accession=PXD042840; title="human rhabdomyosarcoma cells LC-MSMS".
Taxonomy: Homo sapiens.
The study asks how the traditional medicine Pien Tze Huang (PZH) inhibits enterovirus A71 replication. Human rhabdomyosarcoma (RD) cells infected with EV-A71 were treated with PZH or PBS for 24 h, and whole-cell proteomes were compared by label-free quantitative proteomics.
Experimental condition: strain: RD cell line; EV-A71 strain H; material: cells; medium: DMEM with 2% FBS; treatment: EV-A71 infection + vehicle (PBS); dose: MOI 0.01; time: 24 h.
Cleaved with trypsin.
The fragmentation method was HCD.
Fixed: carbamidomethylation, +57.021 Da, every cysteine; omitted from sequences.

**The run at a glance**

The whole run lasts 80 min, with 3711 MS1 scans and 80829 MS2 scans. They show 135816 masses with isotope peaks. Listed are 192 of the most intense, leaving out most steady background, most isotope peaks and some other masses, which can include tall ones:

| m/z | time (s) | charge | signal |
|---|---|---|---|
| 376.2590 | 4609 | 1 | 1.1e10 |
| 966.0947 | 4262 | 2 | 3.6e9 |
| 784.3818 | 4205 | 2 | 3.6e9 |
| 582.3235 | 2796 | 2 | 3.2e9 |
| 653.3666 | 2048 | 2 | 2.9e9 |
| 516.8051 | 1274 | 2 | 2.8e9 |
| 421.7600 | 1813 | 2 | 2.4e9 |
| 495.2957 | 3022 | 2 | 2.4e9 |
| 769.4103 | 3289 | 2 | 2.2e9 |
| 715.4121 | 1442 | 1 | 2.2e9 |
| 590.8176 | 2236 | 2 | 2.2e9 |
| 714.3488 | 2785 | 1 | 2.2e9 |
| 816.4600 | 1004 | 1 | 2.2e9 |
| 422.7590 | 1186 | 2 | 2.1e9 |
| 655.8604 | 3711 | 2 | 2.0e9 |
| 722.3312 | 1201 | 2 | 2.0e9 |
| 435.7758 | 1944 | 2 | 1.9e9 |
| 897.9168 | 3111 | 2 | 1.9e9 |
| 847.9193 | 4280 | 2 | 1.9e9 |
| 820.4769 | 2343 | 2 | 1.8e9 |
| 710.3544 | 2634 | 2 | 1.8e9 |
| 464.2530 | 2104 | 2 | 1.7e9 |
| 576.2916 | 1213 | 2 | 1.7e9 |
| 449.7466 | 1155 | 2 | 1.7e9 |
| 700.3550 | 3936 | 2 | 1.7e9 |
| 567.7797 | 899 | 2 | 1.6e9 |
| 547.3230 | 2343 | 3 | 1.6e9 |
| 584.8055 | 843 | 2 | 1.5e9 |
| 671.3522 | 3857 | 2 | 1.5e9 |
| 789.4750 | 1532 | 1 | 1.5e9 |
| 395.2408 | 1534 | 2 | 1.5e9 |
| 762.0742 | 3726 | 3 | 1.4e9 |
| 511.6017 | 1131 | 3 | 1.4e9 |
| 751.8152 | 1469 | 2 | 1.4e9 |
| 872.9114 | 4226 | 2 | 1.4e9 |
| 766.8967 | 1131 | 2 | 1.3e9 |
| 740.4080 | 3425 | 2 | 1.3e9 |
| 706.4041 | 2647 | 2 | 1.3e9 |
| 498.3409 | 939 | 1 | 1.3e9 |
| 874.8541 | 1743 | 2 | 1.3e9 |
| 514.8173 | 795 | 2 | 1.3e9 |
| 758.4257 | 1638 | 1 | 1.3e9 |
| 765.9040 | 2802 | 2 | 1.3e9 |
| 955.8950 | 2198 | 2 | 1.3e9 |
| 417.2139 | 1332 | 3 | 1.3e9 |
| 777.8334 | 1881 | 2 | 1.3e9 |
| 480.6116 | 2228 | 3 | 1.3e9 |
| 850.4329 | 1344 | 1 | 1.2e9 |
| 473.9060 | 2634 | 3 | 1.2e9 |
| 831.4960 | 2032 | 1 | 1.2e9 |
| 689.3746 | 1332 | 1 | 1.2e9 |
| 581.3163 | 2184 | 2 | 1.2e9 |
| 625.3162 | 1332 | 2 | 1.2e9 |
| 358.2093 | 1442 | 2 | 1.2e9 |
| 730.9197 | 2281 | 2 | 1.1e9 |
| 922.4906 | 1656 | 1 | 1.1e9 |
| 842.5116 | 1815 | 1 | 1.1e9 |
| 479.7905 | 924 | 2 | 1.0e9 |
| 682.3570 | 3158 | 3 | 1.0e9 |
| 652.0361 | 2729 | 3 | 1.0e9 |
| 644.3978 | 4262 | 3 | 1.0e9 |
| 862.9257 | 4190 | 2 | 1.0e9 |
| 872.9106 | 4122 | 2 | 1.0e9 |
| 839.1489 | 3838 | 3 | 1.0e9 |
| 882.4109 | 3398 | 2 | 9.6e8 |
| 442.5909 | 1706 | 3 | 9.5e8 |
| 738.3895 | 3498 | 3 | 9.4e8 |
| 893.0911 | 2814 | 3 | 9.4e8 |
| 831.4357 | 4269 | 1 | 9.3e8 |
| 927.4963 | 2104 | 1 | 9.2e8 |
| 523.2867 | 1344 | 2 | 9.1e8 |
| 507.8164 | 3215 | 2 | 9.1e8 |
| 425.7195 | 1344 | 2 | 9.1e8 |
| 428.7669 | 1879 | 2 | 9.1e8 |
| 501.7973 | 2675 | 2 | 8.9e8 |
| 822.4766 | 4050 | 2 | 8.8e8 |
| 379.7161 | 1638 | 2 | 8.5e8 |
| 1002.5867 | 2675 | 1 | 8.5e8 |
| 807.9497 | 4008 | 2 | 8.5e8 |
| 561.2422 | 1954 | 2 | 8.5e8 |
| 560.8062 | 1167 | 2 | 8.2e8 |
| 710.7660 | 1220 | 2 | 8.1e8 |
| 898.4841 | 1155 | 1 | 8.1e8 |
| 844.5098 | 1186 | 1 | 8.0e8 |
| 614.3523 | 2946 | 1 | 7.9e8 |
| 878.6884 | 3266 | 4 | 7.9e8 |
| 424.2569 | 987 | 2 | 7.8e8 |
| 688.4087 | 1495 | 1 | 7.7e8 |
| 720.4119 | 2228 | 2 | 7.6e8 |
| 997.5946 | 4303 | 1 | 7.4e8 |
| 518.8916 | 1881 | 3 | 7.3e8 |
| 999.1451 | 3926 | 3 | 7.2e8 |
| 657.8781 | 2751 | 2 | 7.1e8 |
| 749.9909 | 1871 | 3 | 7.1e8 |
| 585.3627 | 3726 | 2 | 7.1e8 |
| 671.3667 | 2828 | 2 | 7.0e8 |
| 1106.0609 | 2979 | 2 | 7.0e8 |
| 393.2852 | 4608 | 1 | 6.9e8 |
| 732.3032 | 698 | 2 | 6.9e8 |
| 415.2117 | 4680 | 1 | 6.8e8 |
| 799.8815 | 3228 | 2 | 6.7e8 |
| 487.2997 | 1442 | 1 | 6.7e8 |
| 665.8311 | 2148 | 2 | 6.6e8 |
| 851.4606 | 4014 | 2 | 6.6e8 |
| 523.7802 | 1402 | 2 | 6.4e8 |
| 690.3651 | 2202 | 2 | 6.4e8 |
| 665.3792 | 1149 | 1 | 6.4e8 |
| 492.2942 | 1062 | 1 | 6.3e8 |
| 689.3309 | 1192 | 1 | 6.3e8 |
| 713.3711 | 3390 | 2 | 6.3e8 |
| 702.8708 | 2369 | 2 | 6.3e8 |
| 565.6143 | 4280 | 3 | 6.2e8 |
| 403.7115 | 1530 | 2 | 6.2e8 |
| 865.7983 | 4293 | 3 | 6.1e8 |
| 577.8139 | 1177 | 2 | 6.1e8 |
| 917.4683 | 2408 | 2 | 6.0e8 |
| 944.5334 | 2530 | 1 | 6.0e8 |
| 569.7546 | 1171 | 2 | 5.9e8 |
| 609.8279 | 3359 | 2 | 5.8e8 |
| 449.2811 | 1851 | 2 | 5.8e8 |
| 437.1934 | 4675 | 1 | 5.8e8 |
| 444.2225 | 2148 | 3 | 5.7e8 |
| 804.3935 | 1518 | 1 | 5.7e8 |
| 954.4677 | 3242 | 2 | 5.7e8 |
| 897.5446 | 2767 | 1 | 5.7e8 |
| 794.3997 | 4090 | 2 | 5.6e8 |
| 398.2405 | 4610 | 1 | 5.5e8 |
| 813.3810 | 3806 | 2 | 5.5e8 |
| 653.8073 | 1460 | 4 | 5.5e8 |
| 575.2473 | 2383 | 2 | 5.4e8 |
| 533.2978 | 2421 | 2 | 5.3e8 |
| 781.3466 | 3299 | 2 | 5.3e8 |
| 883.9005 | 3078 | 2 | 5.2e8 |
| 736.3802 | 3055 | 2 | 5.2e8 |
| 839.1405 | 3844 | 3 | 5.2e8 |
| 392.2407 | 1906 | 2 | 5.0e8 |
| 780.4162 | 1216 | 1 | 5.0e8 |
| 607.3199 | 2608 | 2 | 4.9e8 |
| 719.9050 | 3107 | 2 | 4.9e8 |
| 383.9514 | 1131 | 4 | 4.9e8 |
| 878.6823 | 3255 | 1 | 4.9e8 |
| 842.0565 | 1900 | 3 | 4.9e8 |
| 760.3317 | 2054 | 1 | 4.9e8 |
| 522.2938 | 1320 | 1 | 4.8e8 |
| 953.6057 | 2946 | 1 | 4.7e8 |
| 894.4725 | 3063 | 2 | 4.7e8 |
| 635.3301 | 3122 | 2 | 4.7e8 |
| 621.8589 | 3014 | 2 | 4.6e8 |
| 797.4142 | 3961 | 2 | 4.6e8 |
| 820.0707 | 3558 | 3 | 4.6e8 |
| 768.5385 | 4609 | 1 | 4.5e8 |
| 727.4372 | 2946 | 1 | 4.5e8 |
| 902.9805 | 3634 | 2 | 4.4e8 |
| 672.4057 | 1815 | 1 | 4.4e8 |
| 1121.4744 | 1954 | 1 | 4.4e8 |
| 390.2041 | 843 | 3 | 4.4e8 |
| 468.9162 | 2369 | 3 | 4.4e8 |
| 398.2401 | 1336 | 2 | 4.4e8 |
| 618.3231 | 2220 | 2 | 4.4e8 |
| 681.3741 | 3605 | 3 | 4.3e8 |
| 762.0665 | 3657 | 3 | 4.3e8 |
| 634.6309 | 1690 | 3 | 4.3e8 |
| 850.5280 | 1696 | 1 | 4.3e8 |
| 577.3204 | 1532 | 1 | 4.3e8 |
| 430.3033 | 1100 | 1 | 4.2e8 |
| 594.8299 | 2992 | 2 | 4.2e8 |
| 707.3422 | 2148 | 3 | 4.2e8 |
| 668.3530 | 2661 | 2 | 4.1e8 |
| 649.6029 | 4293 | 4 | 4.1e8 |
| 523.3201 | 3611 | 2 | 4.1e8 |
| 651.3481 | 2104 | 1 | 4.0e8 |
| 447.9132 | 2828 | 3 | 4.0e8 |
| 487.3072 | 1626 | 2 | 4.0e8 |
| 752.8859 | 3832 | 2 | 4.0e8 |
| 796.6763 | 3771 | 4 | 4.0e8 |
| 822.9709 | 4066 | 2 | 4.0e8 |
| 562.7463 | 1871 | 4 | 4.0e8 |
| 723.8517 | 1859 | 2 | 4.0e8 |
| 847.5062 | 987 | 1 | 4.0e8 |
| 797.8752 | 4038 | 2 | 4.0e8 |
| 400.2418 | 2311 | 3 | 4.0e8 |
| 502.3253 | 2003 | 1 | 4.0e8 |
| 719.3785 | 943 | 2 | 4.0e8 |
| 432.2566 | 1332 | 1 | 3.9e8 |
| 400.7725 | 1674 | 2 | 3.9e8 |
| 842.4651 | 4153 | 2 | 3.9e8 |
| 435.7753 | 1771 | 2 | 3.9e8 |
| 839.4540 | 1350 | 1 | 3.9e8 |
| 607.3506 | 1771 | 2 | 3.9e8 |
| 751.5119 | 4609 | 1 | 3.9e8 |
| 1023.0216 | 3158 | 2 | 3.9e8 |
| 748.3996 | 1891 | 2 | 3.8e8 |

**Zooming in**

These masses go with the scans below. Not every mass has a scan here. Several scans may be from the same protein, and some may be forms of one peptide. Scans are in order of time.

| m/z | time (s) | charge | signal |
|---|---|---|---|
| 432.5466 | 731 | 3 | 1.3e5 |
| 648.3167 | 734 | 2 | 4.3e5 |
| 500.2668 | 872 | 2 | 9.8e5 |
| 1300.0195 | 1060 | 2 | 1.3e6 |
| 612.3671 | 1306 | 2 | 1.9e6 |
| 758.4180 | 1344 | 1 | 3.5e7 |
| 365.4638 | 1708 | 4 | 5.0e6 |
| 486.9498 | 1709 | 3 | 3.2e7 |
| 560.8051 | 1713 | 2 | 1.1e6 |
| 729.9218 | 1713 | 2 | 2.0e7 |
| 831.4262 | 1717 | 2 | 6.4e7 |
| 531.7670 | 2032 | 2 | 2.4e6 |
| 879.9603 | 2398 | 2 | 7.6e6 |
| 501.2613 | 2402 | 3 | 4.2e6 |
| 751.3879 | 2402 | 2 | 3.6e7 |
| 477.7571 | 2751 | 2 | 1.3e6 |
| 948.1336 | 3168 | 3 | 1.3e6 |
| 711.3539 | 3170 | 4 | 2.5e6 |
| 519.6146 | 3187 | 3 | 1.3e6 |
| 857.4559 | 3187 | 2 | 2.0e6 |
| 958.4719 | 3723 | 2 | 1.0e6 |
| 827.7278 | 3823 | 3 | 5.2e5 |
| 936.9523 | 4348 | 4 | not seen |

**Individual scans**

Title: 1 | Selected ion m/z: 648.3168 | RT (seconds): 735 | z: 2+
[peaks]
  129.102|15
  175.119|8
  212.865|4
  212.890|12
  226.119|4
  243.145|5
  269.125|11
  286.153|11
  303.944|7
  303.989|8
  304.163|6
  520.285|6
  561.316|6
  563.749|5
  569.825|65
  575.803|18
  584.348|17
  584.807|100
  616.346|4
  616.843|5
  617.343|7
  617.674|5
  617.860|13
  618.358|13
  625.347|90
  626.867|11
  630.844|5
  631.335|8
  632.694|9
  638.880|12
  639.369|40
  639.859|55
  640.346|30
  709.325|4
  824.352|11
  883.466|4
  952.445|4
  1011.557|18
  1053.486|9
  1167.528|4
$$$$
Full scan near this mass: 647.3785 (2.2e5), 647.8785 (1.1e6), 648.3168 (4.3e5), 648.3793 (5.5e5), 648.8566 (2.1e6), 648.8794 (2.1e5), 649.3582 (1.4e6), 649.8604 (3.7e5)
Peak annotations: 175.119 = y1; 226.119 = b2-NH3; 243.145 = b2; 286.153 = y2-H2O; 304.163 = y2; 709.325 = y5; 824.352 = y6; 952.445 = y7; 1053.486 = y8; 1167.528 = y9
Best hit: KNTKDEFEER (confidence 90%)

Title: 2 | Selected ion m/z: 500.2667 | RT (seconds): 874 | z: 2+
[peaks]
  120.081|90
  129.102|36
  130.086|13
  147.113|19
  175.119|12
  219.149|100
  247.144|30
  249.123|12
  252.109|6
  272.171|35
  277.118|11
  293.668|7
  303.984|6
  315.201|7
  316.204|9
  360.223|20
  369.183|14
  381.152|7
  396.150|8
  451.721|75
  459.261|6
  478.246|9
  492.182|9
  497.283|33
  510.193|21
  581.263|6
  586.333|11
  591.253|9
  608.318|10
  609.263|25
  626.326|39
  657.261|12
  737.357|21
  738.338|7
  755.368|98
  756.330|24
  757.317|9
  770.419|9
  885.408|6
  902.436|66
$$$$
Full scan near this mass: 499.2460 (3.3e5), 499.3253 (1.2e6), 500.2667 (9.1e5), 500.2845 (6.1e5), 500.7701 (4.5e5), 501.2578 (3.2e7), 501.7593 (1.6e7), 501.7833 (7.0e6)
Peak annotations: 175.119 = y1; 293.668 = y5²⁺; 586.333 = y5; 770.419 = y7
Best hit: AASPSPQSVR (confidence 90%)

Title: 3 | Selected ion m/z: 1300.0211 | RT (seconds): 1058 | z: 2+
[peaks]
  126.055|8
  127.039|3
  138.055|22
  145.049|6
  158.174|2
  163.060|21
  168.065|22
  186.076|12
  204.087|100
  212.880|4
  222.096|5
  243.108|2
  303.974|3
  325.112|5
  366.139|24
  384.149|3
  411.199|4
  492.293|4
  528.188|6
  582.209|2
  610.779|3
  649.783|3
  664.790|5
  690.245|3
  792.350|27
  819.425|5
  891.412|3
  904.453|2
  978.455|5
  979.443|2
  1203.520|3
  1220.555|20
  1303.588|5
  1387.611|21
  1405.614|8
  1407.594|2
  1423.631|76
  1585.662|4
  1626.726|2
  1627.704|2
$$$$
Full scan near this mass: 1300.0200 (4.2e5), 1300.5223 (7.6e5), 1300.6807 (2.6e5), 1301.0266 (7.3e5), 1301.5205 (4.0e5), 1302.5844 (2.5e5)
Peak annotations: 138.055 = HexNAc fragment oxonium; 168.065 = HexNAc-2H2O oxonium; 186.076 = HexNAc-H2O oxonium; 204.087 = HexNAc oxonium; 243.108 = b2; 366.139 = HexHexNAc oxonium; 411.199 = b4-H2O; 528.188 = Hex2HexNAc oxonium; 582.209 = y4; 610.779 = Y0²⁺; 792.350 = y6; 891.412 = y7; 978.455 = y8; 1220.555 = Y0; 1423.631 = Y1; 1626.726 = Y2
Best hit: N(HexNAc2Hex6)QSVPLSCCR (confidence 90%)

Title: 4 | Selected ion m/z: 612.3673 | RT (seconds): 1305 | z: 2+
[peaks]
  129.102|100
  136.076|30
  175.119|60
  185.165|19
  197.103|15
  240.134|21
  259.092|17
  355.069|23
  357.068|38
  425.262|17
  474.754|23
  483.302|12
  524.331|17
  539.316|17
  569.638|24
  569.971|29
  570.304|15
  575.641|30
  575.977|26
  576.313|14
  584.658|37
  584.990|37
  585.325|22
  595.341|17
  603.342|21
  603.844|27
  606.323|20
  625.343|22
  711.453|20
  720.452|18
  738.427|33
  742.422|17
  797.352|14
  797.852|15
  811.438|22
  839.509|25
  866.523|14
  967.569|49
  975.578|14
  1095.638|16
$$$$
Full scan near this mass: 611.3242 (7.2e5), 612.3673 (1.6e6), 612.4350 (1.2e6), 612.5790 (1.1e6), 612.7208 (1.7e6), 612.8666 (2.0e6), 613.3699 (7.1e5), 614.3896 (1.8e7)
Peak annotations: 175.119 = y1; 240.134 = b2-NH3; 711.453 = y7; 839.509 = y8; 967.569 = y9
Best hit: KQQQVPVAGIR (confidence 99%)

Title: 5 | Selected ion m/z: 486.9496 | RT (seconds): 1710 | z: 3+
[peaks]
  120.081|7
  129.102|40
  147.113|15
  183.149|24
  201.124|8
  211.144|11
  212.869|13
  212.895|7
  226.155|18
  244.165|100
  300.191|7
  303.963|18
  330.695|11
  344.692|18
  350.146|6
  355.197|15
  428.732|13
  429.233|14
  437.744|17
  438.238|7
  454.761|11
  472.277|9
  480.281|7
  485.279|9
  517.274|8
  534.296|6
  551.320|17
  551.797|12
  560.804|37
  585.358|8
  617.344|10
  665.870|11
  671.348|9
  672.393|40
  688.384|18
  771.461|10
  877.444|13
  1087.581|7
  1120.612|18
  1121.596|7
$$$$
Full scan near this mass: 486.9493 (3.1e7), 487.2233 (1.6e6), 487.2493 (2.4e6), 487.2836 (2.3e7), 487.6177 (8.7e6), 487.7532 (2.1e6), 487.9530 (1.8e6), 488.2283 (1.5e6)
Peak annotations: 129.102 = y1-H2O; 147.113 = y1; 183.149 = PL-CO internal; 201.124 = SI internal; 211.144 = PL internal; 226.155 = b2; 244.165 = y2; 300.191 = VSI internal; 344.692 = b6²⁺; 350.146 = PDH internal; 355.197 = y3-H2O; 428.732 = b8-H2O²⁺; 429.233 = b8-NH3²⁺; 437.744 = b8²⁺; 454.761 = y8²⁺; 472.277 = y4; 485.279 = b9-H2O²⁺; 534.296 = b5-NH3; 551.320 = b5; 551.797 = y10-H2O²⁺; 560.804 = y10²⁺; 585.358 = y5; 617.344 = y11²⁺; 665.870 = y12²⁺; 671.348 = b6-NH3; 672.393 = y6; 688.384 = b6; 771.461 = y7; 1120.612 = y10
Best hit: KPLPDHVSIVEPK (confidence 99%)

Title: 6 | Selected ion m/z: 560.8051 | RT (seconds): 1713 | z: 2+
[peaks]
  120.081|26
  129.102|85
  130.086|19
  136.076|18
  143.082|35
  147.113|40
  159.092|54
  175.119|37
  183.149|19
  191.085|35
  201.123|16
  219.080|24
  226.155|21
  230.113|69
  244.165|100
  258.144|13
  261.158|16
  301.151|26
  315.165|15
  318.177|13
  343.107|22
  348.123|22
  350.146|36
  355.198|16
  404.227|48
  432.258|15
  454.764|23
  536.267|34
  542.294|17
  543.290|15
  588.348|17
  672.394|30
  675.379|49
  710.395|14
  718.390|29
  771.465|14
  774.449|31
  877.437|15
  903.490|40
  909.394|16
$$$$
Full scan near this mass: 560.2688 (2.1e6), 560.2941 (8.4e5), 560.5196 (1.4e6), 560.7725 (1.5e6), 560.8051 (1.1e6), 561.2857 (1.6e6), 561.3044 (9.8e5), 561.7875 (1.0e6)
Relative to scan 5, the neutral mass is about 338.23 Da lighter. Shared peaks include scan 5's y1, y2, y6, y7 and y8²⁺. Shifted by that mass: scan 5's b6 to 350.146 (b3 here).
Peak annotations: 129.102 = y1-H2O; 130.086 = y1-NH3; 147.113 = y1; 226.155 = y2-H2O; 244.165 = y2; 350.146 = b3; 355.198 = y3-H2O; 454.764 = y8²⁺; 672.394 = y6; 771.465 = y7; 877.437 = b8
Best hit: PDHVSIVEPK (confidence 99%)

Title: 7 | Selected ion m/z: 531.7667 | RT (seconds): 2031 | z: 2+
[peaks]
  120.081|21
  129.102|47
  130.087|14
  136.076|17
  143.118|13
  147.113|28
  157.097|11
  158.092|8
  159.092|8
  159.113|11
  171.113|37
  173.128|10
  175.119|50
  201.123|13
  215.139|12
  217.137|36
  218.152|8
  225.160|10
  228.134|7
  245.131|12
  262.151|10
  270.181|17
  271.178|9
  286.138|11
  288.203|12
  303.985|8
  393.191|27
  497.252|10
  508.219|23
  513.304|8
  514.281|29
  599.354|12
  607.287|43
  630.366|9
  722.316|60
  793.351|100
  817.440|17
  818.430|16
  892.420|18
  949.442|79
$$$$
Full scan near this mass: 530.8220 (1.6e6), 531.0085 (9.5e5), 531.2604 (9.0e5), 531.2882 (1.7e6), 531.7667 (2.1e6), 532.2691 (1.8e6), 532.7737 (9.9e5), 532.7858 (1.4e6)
Peak annotations: 129.102 = GV-CO internal; 143.118 = a2; 157.097 = GV internal; 158.092 = y1-NH3; 171.113 = b2; 175.119 = y1; 228.134 = GVA internal; 262.151 = y2; 270.181 = b3; 286.138 = VAD internal; 393.191 = y3; 508.219 = y4; 607.287 = y5; 722.316 = y6; 793.351 = y7; 892.420 = y8; 949.442 = y9
Best hit: IGVADVDMSR (confidence 99%)

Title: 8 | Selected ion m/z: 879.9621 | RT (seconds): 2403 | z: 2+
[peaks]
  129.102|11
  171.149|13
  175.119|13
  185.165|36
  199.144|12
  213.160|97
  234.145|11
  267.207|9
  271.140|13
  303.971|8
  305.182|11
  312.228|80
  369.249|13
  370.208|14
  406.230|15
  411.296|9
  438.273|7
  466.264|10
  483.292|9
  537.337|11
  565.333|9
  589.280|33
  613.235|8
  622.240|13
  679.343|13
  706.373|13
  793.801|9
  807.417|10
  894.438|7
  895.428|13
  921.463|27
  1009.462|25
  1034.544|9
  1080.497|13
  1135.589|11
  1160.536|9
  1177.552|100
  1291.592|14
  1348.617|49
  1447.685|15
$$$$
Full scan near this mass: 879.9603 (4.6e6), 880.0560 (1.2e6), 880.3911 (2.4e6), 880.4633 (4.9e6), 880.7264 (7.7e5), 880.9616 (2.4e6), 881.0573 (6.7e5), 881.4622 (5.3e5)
Peak annotations: 129.102 = y1-H2O; 171.149 = VV-CO internal; 185.165 = a2; 199.144 = VV internal; 213.160 = b2; 234.145 = y2; 271.140 = VGN internal; 305.182 = y3; 312.228 = b3; 369.249 = IVVG internal; 370.208 = VVGN internal; 406.230 = y4; 411.296 = b4; 565.333 = b6-NH3; 589.280 = y11²⁺; 679.343 = y6; 894.438 = y8; 1009.462 = y9; 1080.497 = y10; 1177.552 = y11; 1291.592 = y12; 1348.617 = y13; 1447.685 = y14
Best hit: VIVVGNPAN(deam)TNCLTASK (confidence 55%); or VIVVGNPANTN(deam)CLTASK (confidence 45%)

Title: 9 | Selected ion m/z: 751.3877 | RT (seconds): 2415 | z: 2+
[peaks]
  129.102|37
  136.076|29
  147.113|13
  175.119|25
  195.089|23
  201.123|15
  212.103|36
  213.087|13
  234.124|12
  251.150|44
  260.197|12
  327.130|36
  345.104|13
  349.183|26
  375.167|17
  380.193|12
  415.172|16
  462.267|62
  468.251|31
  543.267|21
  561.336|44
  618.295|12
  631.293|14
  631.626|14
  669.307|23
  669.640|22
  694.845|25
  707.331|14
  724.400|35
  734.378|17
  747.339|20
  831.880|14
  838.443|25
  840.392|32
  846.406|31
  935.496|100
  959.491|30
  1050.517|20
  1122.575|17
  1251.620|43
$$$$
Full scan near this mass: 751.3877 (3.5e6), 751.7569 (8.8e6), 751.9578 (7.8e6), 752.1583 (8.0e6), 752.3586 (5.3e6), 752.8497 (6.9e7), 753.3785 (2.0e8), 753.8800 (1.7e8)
Peak annotations: 175.119 = y1; 251.150 = b2; 380.193 = b3; 694.845 = y11²⁺; 1122.575 = y9; 1251.620 = y10
Best hit: LHEENFEITTLR (confidence 90%)
Probably mixed in: HGGYKPSDEHKTDLNPDNLQGGDDLDPNYVLSSR, 5+, precursor 751.56. Ions: 195.089 = b2; 349.183 = y3; 415.172 = b4; 462.267 = y4; 543.267 = b5; 561.336 = y5; 724.400 = y6; 838.443 = y7; 935.496 = y8; 1050.517 = y9

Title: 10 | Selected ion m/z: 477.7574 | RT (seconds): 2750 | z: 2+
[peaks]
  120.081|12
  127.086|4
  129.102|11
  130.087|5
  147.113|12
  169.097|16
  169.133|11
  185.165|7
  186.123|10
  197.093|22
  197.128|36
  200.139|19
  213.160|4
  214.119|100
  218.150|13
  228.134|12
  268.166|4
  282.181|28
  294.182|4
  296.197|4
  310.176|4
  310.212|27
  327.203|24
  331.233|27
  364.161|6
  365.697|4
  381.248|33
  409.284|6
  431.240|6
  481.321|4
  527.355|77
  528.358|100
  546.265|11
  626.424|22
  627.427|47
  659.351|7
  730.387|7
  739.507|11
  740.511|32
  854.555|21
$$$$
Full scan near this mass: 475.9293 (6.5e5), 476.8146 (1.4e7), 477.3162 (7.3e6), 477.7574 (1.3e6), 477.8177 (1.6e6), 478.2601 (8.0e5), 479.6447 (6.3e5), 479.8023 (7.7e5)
Peak annotations: 120.081 = immonium F; 129.102 = y1-H2O; 130.087 = y1-NH3; 147.113 = y1; 197.128 = a2; 268.166 = a3; 294.182 = y2; 365.697 = y6²⁺; 431.240 = y3; 546.265 = y4; 659.351 = y5; 730.387 = y6
Best hit: (pyro)-QLALDHFK (confidence 90%)
Probably mixed in: VNIVPVIAK, 2+, precursor 476.81. Ions: 214.119 = b2; 218.150 = y2; 327.203 = b3; 331.233 = y3; 527.355 = y5; 626.424 = y6; 739.507 = y7

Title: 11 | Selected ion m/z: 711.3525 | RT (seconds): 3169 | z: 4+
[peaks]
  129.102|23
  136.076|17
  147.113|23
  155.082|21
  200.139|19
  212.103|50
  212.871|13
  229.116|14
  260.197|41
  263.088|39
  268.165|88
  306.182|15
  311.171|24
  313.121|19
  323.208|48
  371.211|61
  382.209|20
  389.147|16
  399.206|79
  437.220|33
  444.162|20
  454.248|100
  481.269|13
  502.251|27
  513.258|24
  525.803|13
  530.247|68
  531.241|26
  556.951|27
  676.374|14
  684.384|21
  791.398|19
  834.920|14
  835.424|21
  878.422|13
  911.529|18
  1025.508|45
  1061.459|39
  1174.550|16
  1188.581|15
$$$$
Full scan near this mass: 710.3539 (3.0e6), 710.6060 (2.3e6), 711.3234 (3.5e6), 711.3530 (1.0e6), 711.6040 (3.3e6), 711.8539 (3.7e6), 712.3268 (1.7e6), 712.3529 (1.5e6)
Peak annotations: 129.102 = y1-H2O; 136.076 = immonium Y; 147.113 = y1; 229.116 = b2; 260.197 = y2; 311.171 = PNV internal; 382.209 = PNVA internal; 389.147 = b3; 513.258 = y9²⁺; 531.241 = b9²⁺; 556.951 = y15³⁺; 676.374 = y6; 791.398 = y7; 834.920 = y15²⁺; 835.424 = y15²⁺ isotope; 1025.508 = y9; 1061.459 = b9; 1174.550 = b10; 1188.581 = y10
Best hit: IDCVSKNEDIPNVAVYPHN(deam)GMIDLK (confidence 90%)

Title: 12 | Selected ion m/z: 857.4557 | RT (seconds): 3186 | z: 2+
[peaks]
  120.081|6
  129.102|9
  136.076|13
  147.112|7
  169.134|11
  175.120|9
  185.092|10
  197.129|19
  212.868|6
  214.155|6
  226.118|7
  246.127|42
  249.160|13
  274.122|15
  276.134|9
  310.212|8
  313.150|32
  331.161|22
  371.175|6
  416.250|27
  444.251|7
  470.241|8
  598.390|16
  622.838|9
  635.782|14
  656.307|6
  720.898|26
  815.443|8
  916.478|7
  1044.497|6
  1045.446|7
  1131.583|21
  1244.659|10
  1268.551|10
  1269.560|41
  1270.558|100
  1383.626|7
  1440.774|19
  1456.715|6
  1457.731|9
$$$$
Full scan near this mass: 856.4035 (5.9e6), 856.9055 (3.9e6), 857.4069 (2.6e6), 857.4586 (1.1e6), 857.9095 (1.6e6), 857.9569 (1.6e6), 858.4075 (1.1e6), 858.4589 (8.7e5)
Peak annotations: 129.102 = y1-H2O; 147.112 = y1; 246.127 = a2; 274.122 = b2; 310.212 = LPV internal; 371.175 = b3; 416.250 = y4; 470.241 = b4; 622.838 = y11²⁺; 720.898 = y13²⁺; 1131.583 = y10; 1244.659 = y11; 1440.774 = y13
Best hit: CLPVISAENWKPATK (confidence 90%)

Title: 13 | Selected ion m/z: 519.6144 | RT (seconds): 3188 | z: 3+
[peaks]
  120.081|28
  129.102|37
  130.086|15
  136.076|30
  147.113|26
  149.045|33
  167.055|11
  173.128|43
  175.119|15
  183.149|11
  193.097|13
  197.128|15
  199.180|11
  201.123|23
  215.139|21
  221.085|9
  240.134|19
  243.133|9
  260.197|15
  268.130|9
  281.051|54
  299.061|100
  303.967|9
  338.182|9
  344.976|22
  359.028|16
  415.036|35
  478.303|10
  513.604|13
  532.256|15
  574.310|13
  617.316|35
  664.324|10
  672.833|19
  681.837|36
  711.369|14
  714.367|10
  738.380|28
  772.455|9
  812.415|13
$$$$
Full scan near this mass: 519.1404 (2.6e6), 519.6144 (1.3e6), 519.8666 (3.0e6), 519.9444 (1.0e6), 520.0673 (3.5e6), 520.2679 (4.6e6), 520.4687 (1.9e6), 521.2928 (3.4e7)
Peak annotations: 120.081 = immonium F; 129.102 = y1-H2O; 130.086 = y1-NH3; 147.113 = y1; 173.128 = a2; 201.123 = b2; 478.303 = y4; 513.604 = prec-H2O³⁺
Best hit: VTLSEGPHHVALFK, carrying a sodium ion in place of a proton (+21.982 Da) at an undetermined site (confidence 40%); or YDEIVKEVSAYIK (confidence 15%); or something unlisted (confidence 45%)

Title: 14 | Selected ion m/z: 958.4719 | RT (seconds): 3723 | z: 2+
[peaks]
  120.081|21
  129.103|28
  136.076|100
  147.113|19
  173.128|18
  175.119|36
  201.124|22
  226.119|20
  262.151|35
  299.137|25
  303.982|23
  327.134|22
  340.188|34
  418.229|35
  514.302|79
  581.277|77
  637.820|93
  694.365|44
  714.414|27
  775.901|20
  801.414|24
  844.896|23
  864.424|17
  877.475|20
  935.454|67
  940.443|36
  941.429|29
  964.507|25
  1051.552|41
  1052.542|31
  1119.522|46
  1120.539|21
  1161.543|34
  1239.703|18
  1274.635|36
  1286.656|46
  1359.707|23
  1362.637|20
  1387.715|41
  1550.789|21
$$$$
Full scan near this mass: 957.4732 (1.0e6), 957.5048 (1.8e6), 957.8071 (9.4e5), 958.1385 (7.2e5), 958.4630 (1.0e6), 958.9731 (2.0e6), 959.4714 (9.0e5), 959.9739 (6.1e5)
Peak annotations: nothing assigned
Best hit: no reliable match

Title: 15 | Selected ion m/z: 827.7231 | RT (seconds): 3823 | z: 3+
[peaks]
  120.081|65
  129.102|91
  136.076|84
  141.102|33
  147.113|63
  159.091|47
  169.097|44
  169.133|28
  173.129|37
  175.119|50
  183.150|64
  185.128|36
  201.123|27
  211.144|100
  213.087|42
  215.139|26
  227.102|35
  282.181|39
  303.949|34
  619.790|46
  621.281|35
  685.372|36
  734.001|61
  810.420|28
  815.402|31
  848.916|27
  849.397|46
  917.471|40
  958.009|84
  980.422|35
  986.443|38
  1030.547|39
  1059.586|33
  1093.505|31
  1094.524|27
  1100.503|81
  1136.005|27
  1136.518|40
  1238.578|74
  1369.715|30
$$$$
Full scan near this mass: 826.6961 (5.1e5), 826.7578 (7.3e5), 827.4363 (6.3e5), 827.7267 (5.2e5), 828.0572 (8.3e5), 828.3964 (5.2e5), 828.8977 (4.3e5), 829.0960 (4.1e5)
Peak annotations: 129.102 = y1-H2O; 147.113 = y1; 159.091 = immonium W; 183.150 = a2; 211.144 = b2; 282.181 = b3; 621.281 = y4; 734.001 = y18³⁺; 848.916 = y14²⁺; 849.397 = y6; 980.422 = y7; 986.443 = y16²⁺; 1093.505 = y8; 1100.503 = y18²⁺; 1136.005 = y19²⁺
Best hit: LPAPMDCPAGLHQLMLDCWQK (confidence 90%)

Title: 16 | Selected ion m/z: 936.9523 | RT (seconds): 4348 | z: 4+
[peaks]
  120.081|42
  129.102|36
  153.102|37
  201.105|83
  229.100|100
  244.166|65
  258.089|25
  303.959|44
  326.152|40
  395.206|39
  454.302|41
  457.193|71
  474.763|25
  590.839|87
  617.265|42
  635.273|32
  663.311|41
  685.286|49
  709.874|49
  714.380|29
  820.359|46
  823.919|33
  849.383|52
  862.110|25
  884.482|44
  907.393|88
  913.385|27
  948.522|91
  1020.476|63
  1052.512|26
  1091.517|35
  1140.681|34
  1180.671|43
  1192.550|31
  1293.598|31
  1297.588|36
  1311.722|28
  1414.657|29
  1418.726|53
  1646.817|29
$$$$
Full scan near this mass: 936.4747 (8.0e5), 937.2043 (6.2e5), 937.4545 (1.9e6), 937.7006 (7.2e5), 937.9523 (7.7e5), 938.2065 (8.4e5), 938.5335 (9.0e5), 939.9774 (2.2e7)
Peak annotations: 120.081 = immonium F; 129.102 = y1-H2O; 244.166 = y2; 326.152 = PMP internal; 454.302 = y4; 457.193 = PMPM internal; 474.763 = y8²⁺; 617.265 = b8-H2O; 635.273 = b8; 685.286 = PMPMPM internal; 709.874 = y13²⁺; 823.919 = y15²⁺; 948.522 = y8; 1297.588 = b16-H2O; 1414.657 = b17; 1418.726 = y13; 1646.817 = y15
Best hit: GGSGGFTAPVGGPDGTVPMPMPMPMPSANTPFSYPLPK (confidence 60%); or something unlisted (confidence 40%)

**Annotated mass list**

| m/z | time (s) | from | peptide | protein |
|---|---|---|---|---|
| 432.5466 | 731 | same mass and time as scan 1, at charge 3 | KNTKDEFEER | EIF5B |
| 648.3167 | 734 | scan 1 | KNTKDEFEER | EIF5B |
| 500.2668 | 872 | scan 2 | AASPSPQSVR | SRRM1 |
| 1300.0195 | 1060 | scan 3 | N(HexNAc2Hex6)QSVPLSCCR | TSPAN3 |
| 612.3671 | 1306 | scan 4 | KQQQVPVAGIR | MED20 |
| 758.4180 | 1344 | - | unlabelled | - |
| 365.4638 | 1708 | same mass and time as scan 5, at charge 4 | KPLPDHVSIVEPK | RPS3 |
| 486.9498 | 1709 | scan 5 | KPLPDHVSIVEPK | RPS3 |
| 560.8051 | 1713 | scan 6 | PDHVSIVEPK | RPS3 |
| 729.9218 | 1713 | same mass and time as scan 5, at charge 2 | KPLPDHVSIVEPK | RPS3 |
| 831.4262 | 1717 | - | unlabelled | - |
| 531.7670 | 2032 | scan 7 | IGVADVDMSR | SPRYD4 |
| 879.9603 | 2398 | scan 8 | VIVVGNPAN(deam)TNCLTASK (site uncertain) | MDH1 |
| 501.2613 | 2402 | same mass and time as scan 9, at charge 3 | LHEENFEITTLR | TRNT1 |
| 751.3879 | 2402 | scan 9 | LHEENFEITTLR | TRNT1 |
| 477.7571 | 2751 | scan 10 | (pyro)-QLALDHFK | ATL3 |
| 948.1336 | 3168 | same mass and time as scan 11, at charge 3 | IDCVSKNEDIPNVAVYPHN(deam)GMIDLK | ATP1B3 |
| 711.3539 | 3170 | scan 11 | IDCVSKNEDIPNVAVYPHN(deam)GMIDLK | ATP1B3 |
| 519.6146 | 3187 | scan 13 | VTLSEGPHHVALFK with a sodium ion in place of a proton (+21.982 Da); the site is not settled (only a guess) | OPA1, if the peptide is right |
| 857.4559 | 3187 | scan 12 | CLPVISAENWKPATK | UBE2L3 (or a close relative) |
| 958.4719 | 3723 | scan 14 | unlabelled | - |
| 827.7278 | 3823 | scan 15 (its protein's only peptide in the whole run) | LPAPMDCPAGLHQLMLDCWQK | EPHA7 (rests on one peptide) |
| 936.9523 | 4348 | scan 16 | GGSGGFTAPVGGPDGTVPMPMPMPMPSANTPFSYPLPK (uncertain) | IST1, if the peptide is right |

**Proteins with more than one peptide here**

- Scans 5 and 6: 2 peptides of Small ribosomal subunit protein uS3 (RPS3, P23396). These scans cover residues 202-214 of its 243 residues.